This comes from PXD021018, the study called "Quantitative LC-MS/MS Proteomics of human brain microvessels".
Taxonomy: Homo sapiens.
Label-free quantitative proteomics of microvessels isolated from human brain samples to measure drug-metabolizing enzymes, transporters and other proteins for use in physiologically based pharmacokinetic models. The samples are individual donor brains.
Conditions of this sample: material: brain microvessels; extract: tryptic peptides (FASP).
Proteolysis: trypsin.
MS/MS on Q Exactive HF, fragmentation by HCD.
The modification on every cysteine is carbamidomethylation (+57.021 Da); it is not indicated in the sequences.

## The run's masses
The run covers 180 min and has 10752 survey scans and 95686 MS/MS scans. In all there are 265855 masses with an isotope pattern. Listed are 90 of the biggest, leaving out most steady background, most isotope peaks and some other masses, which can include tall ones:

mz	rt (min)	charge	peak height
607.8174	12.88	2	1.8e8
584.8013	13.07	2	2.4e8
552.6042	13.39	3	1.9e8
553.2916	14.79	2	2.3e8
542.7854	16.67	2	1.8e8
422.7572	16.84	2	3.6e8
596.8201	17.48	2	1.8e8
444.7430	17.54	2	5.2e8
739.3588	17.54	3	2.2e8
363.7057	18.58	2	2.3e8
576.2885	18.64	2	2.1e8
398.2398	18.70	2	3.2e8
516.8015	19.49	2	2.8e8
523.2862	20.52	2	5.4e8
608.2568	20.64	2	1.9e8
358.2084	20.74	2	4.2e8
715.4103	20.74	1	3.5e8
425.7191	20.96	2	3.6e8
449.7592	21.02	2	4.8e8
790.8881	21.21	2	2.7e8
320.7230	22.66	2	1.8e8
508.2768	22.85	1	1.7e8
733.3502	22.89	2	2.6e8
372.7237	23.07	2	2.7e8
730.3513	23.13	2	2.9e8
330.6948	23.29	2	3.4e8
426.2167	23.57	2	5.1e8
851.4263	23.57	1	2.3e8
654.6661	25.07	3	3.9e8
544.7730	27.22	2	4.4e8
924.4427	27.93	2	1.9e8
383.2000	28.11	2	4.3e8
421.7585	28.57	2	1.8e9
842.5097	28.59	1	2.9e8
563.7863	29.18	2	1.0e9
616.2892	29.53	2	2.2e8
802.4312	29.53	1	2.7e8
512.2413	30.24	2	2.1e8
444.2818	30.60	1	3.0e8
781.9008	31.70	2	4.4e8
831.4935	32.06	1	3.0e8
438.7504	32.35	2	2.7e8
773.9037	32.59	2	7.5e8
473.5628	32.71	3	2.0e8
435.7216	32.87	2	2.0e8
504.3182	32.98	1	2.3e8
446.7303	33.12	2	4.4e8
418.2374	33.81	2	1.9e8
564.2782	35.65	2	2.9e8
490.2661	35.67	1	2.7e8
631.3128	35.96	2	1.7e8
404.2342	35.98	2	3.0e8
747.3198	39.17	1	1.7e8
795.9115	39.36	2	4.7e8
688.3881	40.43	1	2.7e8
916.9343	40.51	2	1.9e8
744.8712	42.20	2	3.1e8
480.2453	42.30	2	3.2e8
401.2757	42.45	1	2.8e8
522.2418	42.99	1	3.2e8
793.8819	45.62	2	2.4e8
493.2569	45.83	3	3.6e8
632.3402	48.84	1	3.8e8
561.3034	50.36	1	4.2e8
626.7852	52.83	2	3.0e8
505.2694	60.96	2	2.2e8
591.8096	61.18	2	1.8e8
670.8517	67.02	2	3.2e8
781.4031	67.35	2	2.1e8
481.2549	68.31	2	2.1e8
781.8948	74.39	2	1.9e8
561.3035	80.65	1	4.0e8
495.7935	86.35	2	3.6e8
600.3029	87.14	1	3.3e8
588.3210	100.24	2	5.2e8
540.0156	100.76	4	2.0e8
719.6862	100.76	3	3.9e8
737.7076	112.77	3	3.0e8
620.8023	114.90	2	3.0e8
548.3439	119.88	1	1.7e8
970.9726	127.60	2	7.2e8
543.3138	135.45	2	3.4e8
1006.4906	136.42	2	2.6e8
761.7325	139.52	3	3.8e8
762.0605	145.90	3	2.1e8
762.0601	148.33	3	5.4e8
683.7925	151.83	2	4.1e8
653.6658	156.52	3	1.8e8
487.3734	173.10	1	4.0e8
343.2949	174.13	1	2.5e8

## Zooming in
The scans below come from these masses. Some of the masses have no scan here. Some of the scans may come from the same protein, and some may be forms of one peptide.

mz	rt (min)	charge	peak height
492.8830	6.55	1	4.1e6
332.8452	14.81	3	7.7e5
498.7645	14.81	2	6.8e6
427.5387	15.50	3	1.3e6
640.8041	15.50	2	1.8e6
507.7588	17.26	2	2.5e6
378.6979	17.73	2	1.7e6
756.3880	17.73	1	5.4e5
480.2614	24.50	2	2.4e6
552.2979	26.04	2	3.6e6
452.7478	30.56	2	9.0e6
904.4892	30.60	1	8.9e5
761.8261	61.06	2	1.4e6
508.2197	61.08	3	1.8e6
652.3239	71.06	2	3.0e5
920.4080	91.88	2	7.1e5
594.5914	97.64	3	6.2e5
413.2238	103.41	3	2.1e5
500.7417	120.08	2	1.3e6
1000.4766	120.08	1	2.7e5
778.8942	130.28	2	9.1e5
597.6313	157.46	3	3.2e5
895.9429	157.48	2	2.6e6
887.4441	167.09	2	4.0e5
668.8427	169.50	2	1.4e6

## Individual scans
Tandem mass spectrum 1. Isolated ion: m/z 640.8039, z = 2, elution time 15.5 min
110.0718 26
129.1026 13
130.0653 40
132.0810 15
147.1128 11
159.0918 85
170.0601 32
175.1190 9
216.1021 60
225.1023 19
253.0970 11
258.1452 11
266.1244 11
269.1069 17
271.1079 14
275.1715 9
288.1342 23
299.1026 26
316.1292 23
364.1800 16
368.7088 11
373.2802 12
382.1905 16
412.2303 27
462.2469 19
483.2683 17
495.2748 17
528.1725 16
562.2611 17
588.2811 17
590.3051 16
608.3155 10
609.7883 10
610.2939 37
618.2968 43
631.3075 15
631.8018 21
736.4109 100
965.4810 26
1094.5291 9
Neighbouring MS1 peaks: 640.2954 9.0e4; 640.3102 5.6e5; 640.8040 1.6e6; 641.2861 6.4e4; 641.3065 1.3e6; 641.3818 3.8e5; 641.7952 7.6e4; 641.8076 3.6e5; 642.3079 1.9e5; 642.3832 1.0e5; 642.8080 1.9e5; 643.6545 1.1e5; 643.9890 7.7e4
Suggested sequence: WEGGDPGVAHQK (confidence 99%)
Protein: Heat shock 70 kDa protein 12B (HSPA12B, Q96MM6)
Assignments: y1 at 147.1128 | y2 at 275.1715 | y3 at 412.2303 | y4 at 483.2683 | y7 at 736.4109 | y7 2+ at 368.7088 | y10 at 965.4810 | y11 at 1094.5291 | b2 at 316.1292 | y1-H2O at 129.1026 | y2-NH3 at 258.1452 | a2 at 288.1342 | precursor-H2O 2+ at 631.8018 | internal HQ at 266.1244 | internal PGVAH at 462.2469 | internal PGVAHQ at 590.3051 | immonium H at 110.0718 | immonium W at 159.0918

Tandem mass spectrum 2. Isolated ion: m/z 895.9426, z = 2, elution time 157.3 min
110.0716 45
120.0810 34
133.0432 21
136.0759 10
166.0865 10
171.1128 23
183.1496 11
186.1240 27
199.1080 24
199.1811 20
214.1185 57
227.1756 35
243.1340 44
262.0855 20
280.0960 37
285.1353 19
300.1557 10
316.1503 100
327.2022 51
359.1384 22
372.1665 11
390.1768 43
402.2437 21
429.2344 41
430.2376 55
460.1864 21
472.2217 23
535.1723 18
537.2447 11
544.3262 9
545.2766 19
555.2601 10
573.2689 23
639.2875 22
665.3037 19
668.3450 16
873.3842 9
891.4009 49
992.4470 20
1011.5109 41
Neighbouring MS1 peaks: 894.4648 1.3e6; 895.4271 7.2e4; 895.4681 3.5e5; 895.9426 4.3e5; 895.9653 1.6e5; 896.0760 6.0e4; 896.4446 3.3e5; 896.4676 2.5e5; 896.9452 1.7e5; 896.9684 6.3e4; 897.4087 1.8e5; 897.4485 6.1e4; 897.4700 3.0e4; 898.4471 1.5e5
Suggested sequence: TPTCLLLTPEGAFHSF (confidence 99%)
Protein: Heat shock 70 kDa protein 12B (HSPA12B, Q96MM6)
Assignments: y1 at 166.0865 | y3 at 390.1768 | y4 at 537.2447 | y6 at 665.3037 | y8 at 891.4009 | y9 at 992.4470 | b2 at 199.1080 | b3 at 300.1557 | b4 at 460.1864 | b5 at 573.2689 | y3-H2O at 372.1665 | y8-H2O at 873.3842 | b5-H2O at 555.2601 | b6-H2O at 668.3450 | a2 at 171.1128 | a5 at 545.2766 | internal PTC at 359.1384 | internal PTCL at 472.2217 | internal PEGAFH at 639.2875 | immonium H at 110.0716 | immonium F at 120.0810 | immonium C(cam) at 133.0432

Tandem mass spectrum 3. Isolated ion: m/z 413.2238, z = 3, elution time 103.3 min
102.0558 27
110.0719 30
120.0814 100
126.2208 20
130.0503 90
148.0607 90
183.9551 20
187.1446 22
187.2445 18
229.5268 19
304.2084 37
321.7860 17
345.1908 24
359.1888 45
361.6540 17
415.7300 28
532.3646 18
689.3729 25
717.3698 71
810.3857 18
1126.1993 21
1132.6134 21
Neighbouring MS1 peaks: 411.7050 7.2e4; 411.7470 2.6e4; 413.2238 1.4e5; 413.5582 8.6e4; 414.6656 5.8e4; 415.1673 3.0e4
Suggested sequence: TIHDLHLFIE (confidence 75%)
Protein: Apolipoprotein B-100 (APOB, P04114), if the peptide is right
Assignments: y1 at 148.0607 | b6 at 717.3698 | b6 2+ at 359.1888 | b7 2+ at 415.7300 | y1-H2O at 130.0503 | a2 at 187.1446 | a6 at 689.3729 | immonium E at 102.0558 | immonium H at 110.0719 | immonium F at 120.0814

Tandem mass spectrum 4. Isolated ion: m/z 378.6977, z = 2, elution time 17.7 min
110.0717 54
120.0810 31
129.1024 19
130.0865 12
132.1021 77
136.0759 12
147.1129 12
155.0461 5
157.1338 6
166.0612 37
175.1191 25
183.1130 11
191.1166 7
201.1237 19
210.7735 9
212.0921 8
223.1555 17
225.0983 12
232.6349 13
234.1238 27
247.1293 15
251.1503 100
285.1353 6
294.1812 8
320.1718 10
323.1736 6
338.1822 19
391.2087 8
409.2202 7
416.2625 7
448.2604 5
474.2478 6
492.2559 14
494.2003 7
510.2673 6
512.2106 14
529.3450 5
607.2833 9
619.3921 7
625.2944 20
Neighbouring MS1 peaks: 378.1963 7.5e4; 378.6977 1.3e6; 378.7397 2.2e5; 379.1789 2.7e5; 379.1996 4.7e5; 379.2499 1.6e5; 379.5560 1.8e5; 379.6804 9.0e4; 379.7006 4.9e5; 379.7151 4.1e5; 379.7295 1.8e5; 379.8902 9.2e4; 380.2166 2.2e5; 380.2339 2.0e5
Suggested sequence: IHSATDL (confidence 98%)
Protein: Heat shock 70 kDa protein 12B (HSPA12B, Q96MM6)
Assignments: y1 at 132.1021 | y2 at 247.1293 | b2 at 251.1503 | b3 at 338.1822 | b4 at 409.2202 | b5 at 510.2673 | b6 at 625.2944 | b3-H2O at 320.1718 | b4-H2O at 391.2087 | b5-H2O at 492.2559 | b6-H2O at 607.2833 | a2 at 223.1555 | internal HS at 225.0983 | immonium H at 110.0717

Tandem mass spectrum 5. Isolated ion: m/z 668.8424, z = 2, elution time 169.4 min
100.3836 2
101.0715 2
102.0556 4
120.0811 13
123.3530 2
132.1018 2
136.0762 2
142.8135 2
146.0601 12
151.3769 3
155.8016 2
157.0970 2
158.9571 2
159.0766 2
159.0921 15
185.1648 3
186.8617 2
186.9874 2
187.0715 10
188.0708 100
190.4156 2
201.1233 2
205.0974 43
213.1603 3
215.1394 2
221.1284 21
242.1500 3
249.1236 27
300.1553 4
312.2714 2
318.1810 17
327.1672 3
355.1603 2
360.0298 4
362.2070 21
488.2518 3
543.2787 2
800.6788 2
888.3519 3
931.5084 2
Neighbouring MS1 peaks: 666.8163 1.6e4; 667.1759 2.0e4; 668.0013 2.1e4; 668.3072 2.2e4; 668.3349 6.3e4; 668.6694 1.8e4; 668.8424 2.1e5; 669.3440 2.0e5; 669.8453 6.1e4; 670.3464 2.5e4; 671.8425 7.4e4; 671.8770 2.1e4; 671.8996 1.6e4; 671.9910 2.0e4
Suggested sequence: TFLVESGVGELW (confidence 55%)
Protein: Heat shock 70 kDa protein 12B (HSPA12B, Q96MM6), if the peptide is right
Assignments: y1 at 205.0974 | y2 at 318.1810 | b2 at 249.1236 | b3 at 362.2070 | a2 at 221.1284 | internal GV at 157.0970 | internal GE-CO at 159.0766 | internal LV-CO at 185.1648 | internal GE at 187.0715 | internal LV at 213.1603 | internal GEL at 300.1553 | immonium E at 102.0556 | immonium F at 120.0811 | immonium W at 159.0921

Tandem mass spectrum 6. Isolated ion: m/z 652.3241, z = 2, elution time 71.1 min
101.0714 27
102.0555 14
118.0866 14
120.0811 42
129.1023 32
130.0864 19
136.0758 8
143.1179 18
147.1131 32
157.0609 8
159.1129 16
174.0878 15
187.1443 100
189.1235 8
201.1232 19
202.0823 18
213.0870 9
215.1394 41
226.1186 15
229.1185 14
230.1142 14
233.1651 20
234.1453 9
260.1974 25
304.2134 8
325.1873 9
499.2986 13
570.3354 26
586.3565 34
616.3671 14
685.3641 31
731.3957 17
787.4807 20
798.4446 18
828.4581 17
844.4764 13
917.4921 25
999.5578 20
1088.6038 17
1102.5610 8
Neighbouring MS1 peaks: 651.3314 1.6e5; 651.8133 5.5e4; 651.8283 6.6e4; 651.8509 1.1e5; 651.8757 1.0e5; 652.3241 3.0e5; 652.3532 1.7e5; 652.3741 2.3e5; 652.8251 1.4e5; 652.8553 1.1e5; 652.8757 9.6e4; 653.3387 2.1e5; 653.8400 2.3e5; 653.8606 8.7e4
Suggested sequence: NSEELDIQDLK (confidence 99%)
Protein: Apolipoprotein B-100 (APOB, P04114)
Assignments: y1 at 147.1131 | y2 at 260.1974 | y5 at 616.3671 | y6 at 731.3957 | y7 at 844.4764 | y9 at 1102.5610 | b2 at 202.0823 | y1-H2O at 129.1023 | y1-NH3 at 130.0864 | a2 at 174.0878 | immonium Q at 101.0714 | immonium E at 102.0555

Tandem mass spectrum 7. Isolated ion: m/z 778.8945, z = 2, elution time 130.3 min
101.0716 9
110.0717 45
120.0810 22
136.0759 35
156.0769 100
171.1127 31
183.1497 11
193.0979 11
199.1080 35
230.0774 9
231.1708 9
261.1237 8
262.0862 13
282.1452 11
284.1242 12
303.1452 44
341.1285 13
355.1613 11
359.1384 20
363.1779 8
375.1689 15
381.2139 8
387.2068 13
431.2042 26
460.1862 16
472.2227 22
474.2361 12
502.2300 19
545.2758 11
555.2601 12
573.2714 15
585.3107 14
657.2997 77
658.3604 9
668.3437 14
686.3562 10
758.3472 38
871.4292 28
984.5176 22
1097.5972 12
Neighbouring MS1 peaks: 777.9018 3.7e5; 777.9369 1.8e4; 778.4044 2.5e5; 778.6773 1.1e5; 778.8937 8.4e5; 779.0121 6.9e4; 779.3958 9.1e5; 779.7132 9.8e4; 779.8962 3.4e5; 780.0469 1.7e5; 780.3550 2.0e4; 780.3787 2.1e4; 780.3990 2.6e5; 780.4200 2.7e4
Against scan 2, the neutral mass is about 234.10 Da lighter. The peaks in common include scan 2's b2, b4 and b5. Shifted by that mass: scan 2's y3 to 156.0769 (y1 here), y4 to 303.1452 (y2 here), y6 to 431.2042 (y4 here), y8 to 657.2997 (y6 here), y9 to 758.3472 (y7 here).
Suggested sequence: TPTCLLLTPEGAFH (confidence 99%)
Protein: Heat shock 70 kDa protein 12B (HSPA12B, Q96MM6)
Assignments: y1 at 156.0769 | y2 at 303.1452 | y4 at 431.2042 | y6 at 657.2997 | y7 at 758.3472 | y8 at 871.4292 | y9 at 984.5176 | y10 at 1097.5972 | b2 at 199.1080 | b4 at 460.1862 | b5 at 573.2714 | b6 at 686.3562 | b3-H2O at 282.1452 | b5-H2O at 555.2601 | b6-H2O at 668.3437 | a2 at 171.1127 | a5 at 545.2758 | a6 at 658.3604 | internal TC at 262.0862 | internal PEG at 284.1242 | internal PTC-H2O at 341.1285 | internal PEGA at 355.1613 | internal PTC at 359.1384 | internal TCL at 375.1689 | internal CLL at 387.2068 | internal PTCL at 472.2227 | internal PEGAF at 502.2300 | internal PTCLL at 585.3107 | immonium H at 110.0717 | immonium F at 120.0810

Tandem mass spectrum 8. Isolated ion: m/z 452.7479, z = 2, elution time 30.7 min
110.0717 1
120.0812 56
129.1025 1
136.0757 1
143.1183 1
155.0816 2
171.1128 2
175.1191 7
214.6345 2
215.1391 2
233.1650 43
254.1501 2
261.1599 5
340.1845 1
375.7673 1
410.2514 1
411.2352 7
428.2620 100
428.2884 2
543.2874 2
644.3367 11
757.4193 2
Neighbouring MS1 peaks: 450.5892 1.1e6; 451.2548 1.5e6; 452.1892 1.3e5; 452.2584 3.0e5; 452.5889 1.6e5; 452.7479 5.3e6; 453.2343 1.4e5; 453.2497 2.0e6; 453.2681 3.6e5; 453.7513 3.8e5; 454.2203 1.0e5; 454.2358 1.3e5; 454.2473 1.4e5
Suggested sequence: FITDPGVR (confidence 99%)
Protein: Heat shock 70 kDa protein 12B (HSPA12B, Q96MM6)
Assignments: y1 at 175.1191 | y4 at 428.2620 | y4 2+ at 214.6345 | y5 at 543.2874 | y6 at 644.3367 | y7 at 757.4193 | b2 at 261.1599 | y4-H2O at 410.2514 | y4-NH3 at 411.2352 | a2 at 233.1650 | internal PG at 155.0816 | internal IT at 215.1391 | internal PGV at 254.1501 | immonium F at 120.0812

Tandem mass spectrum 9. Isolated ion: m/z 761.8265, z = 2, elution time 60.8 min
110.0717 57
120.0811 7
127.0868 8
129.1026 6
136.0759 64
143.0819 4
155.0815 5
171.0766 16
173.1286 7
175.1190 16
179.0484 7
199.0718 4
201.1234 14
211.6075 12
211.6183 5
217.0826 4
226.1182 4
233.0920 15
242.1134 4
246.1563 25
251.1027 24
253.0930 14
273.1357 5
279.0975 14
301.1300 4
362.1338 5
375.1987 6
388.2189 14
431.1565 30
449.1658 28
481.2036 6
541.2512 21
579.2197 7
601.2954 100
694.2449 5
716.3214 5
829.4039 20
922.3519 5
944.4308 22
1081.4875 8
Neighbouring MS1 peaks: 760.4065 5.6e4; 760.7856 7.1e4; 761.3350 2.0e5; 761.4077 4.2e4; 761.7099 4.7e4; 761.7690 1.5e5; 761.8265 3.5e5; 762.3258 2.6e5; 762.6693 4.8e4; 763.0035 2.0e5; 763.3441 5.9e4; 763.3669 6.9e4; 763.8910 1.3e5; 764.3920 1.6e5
Suggested sequence: DYYHDLDPEEAR (confidence 99%)
Protein: Heat shock 70 kDa protein 12B (HSPA12B, Q96MM6)
Assignments: y1 at 175.1190 | y2 at 246.1563 | y3 at 375.1987 | y5 at 601.2954 | y6 at 716.3214 | y7 at 829.4039 | y8 at 944.4308 | y9 at 1081.4875 | y9 2+ at 541.2512 | b2 at 279.0975 | b4 at 579.2197 | b5 at 694.2449 | b7 at 922.3519 | a2 at 251.1027 | internal HD at 253.0930 | internal YH-CO at 273.1357 | internal YH at 301.1300 | internal HDLD at 481.2036 | immonium H at 110.0717 | immonium Y at 136.0759

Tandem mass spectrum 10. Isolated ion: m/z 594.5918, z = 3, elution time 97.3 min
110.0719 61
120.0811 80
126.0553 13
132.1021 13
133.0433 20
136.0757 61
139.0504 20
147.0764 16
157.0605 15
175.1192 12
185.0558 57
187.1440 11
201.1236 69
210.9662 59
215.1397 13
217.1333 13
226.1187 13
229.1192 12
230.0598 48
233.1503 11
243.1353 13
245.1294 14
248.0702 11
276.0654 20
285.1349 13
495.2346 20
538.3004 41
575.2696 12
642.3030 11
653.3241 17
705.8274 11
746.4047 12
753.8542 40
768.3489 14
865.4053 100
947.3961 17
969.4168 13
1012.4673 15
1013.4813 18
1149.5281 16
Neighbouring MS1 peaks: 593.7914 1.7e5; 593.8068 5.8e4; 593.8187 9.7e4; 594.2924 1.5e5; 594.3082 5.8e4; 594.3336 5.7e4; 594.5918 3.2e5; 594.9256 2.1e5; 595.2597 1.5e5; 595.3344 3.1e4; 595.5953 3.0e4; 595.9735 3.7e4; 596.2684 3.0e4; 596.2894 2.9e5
Suggested sequence: CDPPYHFPDDLSYR (confidence 99%)
Protein: Contactin-1 (CNTN1, Q12860)
Assignments: y1 at 175.1192 | y4 at 538.3004 | y5 at 653.3241 | y6 at 768.3489 | y7 at 865.4053 | y8 at 1012.4673 | y9 at 1149.5281 | y9 2+ at 575.2696 | y12 2+ at 753.8542 | b2 at 276.0654 | a1 at 133.0433 | a2 at 248.0702 | internal LS at 201.1236 | internal FP-CO at 217.1333 | internal DL at 229.1192 | internal FP at 245.1294 | internal HF at 285.1349 | internal PPYH at 495.2346 | internal PPYHF at 642.3030 | immonium H at 110.0719 | immonium F at 120.0811 | immonium Y at 136.0757

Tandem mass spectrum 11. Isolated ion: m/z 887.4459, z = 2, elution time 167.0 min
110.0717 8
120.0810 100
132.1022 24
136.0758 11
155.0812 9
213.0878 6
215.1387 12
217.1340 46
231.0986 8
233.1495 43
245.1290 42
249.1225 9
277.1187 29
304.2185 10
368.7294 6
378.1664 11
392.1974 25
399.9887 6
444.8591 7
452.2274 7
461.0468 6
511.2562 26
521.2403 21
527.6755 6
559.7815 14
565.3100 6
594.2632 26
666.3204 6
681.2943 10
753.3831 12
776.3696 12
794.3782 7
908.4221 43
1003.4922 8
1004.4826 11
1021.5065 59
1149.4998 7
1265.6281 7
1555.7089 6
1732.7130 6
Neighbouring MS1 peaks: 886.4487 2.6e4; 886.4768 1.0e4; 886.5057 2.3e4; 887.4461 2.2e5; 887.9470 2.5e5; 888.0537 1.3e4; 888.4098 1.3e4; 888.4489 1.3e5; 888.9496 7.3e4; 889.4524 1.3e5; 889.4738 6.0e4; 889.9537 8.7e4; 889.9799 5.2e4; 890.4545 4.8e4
Suggested sequence: NQDVHSINLPFFETL (confidence 99%)
Protein: Apolipoprotein B-100 (APOB, P04114)
Assignments: y1 at 132.1022 | y2 at 233.1495 | y6 at 753.3831 | b5 at 594.2632 | b6 at 681.2943 | b7 at 794.3782 | b8 at 908.4221 | b9 at 1021.5065 | b9 2+ at 511.2562 | b10 2+ at 559.7815 | b11 at 1265.6281 | y2-H2O at 215.1387 | b7-H2O at 776.3696 | b9-H2O at 1003.4922 | b9-NH3 at 1004.4826 | internal ET-H2O at 213.0878 | internal PF-CO at 217.1340 | internal ET at 231.0986 | internal PF at 245.1290 | internal FE-CO at 249.1225 | internal FE at 277.1187 | internal FET at 378.1664 | internal PFF at 392.1974 | internal HSIN at 452.2274 | internal PFFE at 521.2403 | immonium H at 110.0717 | immonium F at 120.0810

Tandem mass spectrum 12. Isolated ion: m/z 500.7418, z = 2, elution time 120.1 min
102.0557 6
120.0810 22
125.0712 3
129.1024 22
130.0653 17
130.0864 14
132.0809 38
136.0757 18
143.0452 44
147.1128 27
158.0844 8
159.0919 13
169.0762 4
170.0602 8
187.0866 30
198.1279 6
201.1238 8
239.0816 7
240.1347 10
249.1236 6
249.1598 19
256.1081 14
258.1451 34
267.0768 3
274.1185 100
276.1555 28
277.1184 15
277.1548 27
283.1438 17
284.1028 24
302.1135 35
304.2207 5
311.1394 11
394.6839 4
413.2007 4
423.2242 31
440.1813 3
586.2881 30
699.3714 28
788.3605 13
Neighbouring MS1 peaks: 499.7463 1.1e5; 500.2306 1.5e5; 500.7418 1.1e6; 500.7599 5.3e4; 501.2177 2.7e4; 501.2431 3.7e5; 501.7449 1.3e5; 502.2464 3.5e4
Suggested sequence: DWLYFEK (confidence 99%)
Protein: Heat shock 70 kDa protein 12B (HSPA12B, Q96MM6)
Assignments: y1 at 147.1128 | y2 at 276.1555 | y3 at 423.2242 | y4 at 586.2881 | y5 at 699.3714 | b2 at 302.1135 | y1-H2O at 129.1024 | y1-NH3 at 130.0864 | y2-H2O at 258.1451 | b2-H2O at 284.1028 | a2 at 274.1185 | internal FE-CO at 249.1236 | internal LY-CO at 249.1598 | internal FE at 277.1184 | internal LY at 277.1548 | internal YF-CO at 283.1438 | internal YF at 311.1394 | internal YFE at 440.1813 | immonium E at 102.0557 | immonium F at 120.0810 | immonium Y at 136.0757 | immonium W at 159.0919

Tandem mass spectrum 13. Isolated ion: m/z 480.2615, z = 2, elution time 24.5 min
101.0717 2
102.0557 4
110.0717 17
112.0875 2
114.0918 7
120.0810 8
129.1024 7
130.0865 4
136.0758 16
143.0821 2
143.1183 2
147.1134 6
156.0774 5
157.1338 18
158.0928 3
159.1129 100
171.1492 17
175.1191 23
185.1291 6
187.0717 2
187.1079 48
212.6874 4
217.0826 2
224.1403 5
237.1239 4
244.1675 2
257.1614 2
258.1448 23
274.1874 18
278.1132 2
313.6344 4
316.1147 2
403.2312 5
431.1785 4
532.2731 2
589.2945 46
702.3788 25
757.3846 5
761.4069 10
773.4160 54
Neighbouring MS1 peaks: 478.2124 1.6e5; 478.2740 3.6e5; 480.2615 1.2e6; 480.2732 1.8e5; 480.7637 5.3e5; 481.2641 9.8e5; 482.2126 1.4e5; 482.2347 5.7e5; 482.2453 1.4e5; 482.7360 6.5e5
Suggested sequence: SVALGEEVR (confidence 99%)
Protein: Heat shock 70 kDa protein 12B (HSPA12B, Q96MM6)
Assignments: y1 at 175.1191 | y2 at 274.1874 | y3 at 403.2312 | y4 at 532.2731 | y5 at 589.2945 | y6 at 702.3788 | y7 at 773.4160 | b2 at 187.1079 | b3 at 258.1448 | y1-NH3 at 158.0928 | y2-NH3 at 257.1614 | a2 at 159.1129 | internal AL-CO at 157.1338 | internal AL at 185.1291 | internal GE at 187.0717 | internal GEE at 316.1147 | immonium E at 102.0557 | immonium R-NH3 at 112.0875

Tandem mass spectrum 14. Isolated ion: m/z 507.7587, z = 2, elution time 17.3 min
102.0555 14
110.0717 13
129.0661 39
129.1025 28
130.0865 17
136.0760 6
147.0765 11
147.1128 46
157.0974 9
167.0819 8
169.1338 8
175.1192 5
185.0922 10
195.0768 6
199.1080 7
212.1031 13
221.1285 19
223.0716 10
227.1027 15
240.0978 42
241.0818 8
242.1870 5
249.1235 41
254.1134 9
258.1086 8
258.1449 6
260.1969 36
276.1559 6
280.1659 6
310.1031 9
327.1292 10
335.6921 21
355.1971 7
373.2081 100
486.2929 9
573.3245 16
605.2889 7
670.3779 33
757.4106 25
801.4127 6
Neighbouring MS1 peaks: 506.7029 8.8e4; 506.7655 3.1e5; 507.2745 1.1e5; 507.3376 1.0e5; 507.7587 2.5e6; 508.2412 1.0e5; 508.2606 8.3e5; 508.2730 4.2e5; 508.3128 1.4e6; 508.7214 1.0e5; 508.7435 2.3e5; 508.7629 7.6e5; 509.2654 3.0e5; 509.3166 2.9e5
Suggested sequence: EQSPSLPEK (confidence 99%)
Protein: Heat shock 70 kDa protein 12B (HSPA12B, Q96MM6)
Assignments: y1 at 147.1128 | y2 at 276.1559 | y3 at 373.2081 | y4 at 486.2929 | y5 at 573.3245 | y6 at 670.3779 | y6 2+ at 335.6921 | y7 at 757.4106 | b2 at 258.1086 | y1-H2O at 129.1025 | y1-NH3 at 130.0865 | y2-H2O at 258.1449 | y3-H2O at 355.1971 | b2-H2O at 240.0978 | b2-NH3 at 241.0818 | b3-H2O at 327.1292 | a1 at 102.0555 | internal SP-CO at 157.0974 | internal SP-H2O at 167.0819 | internal SP at 185.0922 | internal PE-CO at 199.1080 | internal PE at 227.1027

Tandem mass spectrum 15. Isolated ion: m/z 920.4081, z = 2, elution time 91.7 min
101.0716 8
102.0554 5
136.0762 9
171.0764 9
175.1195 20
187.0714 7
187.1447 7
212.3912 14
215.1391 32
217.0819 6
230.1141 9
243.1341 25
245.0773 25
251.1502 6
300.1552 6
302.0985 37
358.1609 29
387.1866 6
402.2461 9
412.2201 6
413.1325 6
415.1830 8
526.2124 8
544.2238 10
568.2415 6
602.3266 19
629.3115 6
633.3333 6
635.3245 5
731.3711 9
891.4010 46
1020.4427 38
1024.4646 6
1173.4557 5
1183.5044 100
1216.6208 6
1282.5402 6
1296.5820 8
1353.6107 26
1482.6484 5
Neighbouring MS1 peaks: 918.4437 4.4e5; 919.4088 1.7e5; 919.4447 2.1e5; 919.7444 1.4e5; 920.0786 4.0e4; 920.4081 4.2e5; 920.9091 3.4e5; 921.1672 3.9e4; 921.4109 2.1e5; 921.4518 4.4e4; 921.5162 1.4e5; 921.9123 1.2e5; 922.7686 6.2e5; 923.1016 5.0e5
Suggested sequence: LEDEGIYECEAENIR (confidence 99%)
Protein: Contactin-1 (CNTN1, Q12860)
Assignments: y1 at 175.1195 | y3 at 402.2461 | y5 at 602.3266 | y6 at 731.3711 | y7 at 891.4010 | y8 at 1020.4427 | y9 at 1183.5044 | y10 at 1296.5820 | y11 at 1353.6107 | y12 at 1482.6484 | b2 at 243.1341 | b3 at 358.1609 | b5 at 544.2238 | b5-H2O at 526.2124 | a2 at 215.1391 | internal EG at 187.0714 | internal ED-CO at 217.0819 | internal ED at 245.0773 | internal EGI at 300.1552 | internal DEG at 302.0985 | internal DEGI at 415.1830 | immonium E at 102.0554 | immonium Y at 136.0762

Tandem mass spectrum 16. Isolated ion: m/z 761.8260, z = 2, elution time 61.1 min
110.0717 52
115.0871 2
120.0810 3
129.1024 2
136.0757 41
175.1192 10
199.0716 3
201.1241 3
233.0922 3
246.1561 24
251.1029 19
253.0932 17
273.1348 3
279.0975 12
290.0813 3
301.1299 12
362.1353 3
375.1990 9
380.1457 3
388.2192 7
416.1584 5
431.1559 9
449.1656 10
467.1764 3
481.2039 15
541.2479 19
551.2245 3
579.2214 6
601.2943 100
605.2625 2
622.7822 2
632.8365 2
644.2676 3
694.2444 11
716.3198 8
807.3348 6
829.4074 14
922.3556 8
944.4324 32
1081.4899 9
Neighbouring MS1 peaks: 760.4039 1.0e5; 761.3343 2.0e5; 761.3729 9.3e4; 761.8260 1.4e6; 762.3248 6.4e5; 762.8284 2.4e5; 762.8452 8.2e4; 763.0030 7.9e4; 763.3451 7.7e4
The same precursor as scan 9 and at about the same time. Recurring here: scan 9's y2, y3, y5, y6, y7, y8, y9 and y9 2+.
Suggested sequence: DYYHDLDPEEAR (confidence 99%)
Protein: Heat shock 70 kDa protein 12B (HSPA12B, Q96MM6)
Assignments: y1 at 175.1192 | y2 at 246.1561 | y3 at 375.1990 | y5 at 601.2943 | y6 at 716.3198 | y7 at 829.4074 | y8 at 944.4324 | y9 at 1081.4899 | y9 2+ at 541.2479 | y10 2+ at 622.7822 | b2 at 279.0975 | b4 at 579.2214 | b5 at 694.2444 | b6 at 807.3348 | b7 at 922.3556 | a2 at 251.1029 | a4 at 551.2245 | internal HD at 253.0932 | internal YH-CO at 273.1348 | internal YH at 301.1299 | internal YHD at 416.1584 | internal HDLD at 481.2039 | immonium H at 110.0717 | immonium Y at 136.0757

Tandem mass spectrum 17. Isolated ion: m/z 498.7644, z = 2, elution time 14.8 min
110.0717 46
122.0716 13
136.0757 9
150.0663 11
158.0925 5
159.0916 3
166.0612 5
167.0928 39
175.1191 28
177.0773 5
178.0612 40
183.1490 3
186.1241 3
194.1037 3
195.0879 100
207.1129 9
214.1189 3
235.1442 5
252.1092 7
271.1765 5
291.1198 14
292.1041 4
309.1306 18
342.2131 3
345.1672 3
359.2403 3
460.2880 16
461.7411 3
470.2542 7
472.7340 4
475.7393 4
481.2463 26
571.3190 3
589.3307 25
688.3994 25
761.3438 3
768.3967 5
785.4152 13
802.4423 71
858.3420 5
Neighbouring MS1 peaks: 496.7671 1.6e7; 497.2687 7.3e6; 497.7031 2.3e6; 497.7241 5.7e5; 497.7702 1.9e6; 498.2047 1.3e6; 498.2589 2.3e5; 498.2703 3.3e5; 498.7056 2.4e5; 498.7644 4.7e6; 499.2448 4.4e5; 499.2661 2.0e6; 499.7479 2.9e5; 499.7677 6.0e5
Suggested sequence: GHNVETALR (confidence 99%)
Protein: Heat shock 70 kDa protein 12B (HSPA12B, Q96MM6)
Assignments: y1 at 175.1191 | y3 at 359.2403 | y4 at 460.2880 | y5 at 589.3307 | y6 at 688.3994 | y7 at 802.4423 | y8 2+ at 470.2542 | b2 at 195.0879 | b3 at 309.1306 | y1-NH3 at 158.0925 | y2-NH3 at 271.1765 | y3-NH3 at 342.2131 | y5-H2O at 571.3190 | y7-NH3 at 785.4152 | y8-NH3 2+ at 461.7411 | b2-H2O at 177.0773 | b3-H2O at 291.1198 | b3-NH3 at 292.1041 | a2 at 167.0928 | internal NV-CO at 186.1241 | internal NV at 214.1189 | internal HN at 252.1092 | immonium H at 110.0717

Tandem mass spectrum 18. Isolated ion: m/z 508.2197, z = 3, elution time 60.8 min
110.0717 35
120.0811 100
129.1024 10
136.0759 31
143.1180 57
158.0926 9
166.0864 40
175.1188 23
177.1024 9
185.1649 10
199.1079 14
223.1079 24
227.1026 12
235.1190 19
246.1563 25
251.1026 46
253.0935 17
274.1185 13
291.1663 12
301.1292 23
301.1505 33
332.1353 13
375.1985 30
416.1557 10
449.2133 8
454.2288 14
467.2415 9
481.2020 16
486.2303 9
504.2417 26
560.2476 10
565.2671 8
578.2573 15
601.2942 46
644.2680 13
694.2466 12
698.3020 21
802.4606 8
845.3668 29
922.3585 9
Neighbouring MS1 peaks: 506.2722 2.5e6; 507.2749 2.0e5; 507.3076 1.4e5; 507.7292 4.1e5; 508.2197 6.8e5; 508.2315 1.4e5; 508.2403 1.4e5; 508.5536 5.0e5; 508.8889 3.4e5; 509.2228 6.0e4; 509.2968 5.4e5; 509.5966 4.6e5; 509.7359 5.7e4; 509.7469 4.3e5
The same neutral mass as scan 16, at another charge and at about the same time. Shared peaks include that scan's b5, b7, y1, y2, y3 and y5.
Suggested sequence: DYYHDLDPEEAR (confidence 99%)
Protein: Heat shock 70 kDa protein 12B (HSPA12B, Q96MM6)
Assignments: y1 at 175.1188 | y2 at 246.1563 | y3 at 375.1985 | y4 at 504.2417 | y5 at 601.2942 | y5 2+ at 301.1505 | b5 at 694.2466 | b7 at 922.3585 | y1-NH3 at 158.0926 | y4-H2O at 486.2303 | a2 at 251.1026 | internal PE-CO at 199.1079 | internal PE at 227.1026 | internal HD at 253.0935 | internal YH at 301.1292 | internal YHD at 416.1557 | internal HDLD at 481.2020 | immonium H at 110.0717 | immonium Y at 136.0759
Probable co-eluting peptide: GLFDEYGSK, 2+, precursor 508.24. Ions: y3 at 291.1663 | y4 at 454.2288 | y6 at 698.3020 | y7 at 845.3668

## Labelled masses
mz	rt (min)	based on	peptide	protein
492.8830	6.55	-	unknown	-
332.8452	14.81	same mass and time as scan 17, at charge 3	GHNVETALR	HSPA12B
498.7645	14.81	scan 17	GHNVETALR	HSPA12B
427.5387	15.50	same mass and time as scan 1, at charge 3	WEGGDPGVAHQK	HSPA12B
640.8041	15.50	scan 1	WEGGDPGVAHQK	HSPA12B
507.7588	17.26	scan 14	EQSPSLPEK	HSPA12B
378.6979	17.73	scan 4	IHSATDL	HSPA12B
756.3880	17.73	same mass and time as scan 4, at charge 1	IHSATDL	HSPA12B
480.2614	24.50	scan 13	SVALGEEVR	HSPA12B
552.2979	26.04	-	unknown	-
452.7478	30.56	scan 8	FITDPGVR	HSPA12B
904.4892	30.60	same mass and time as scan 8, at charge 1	FITDPGVR	HSPA12B
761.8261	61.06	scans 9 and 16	DYYHDLDPEEAR	HSPA12B
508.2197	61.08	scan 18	DYYHDLDPEEAR	HSPA12B
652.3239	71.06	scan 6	NSEELDIQDLK	APOB
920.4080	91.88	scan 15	LEDEGIYECEAENIR	CNTN1
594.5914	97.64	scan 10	CDPPYHFPDDLSYR	CNTN1
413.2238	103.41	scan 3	TIHDLHLFIE (uncertain)	APOB, if the peptide is right
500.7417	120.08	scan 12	DWLYFEK	HSPA12B
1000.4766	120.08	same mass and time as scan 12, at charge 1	DWLYFEK	HSPA12B
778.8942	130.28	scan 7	TPTCLLLTPEGAFH	HSPA12B
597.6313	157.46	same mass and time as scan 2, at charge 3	TPTCLLLTPEGAFHSF	HSPA12B
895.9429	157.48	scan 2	TPTCLLLTPEGAFHSF	HSPA12B
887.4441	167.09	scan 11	NQDVHSINLPFFETL	APOB
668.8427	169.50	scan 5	TFLVESGVGELW (uncertain)	HSPA12B, if the peptide is right

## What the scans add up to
- Scans 1, 2, 4, 7, 8, 9, 12, 13, 14, 16, 17 and 18: 10 peptides of Heat shock 70 kDa protein 12B (HSPA12B, Q96MM6). These scans cover residues 91-118, 124-142, 147-153, 190-198, 423-431, 583-591 and 618-625 of its 686 residues. Scan 5 may belong here too.
- Scans 6 and 11: 2 peptides of Apolipoprotein B-100 (APOB, P04114). These scans cover residues 602-612 and 2063-2077 of its 4563 residues. Scan 3 may belong here too.
- Scans 10 and 15: 2 peptides of Contactin-1 (CNTN1, Q12860). These scans cover residues 158-171 and 302-316 of its 1018 residues.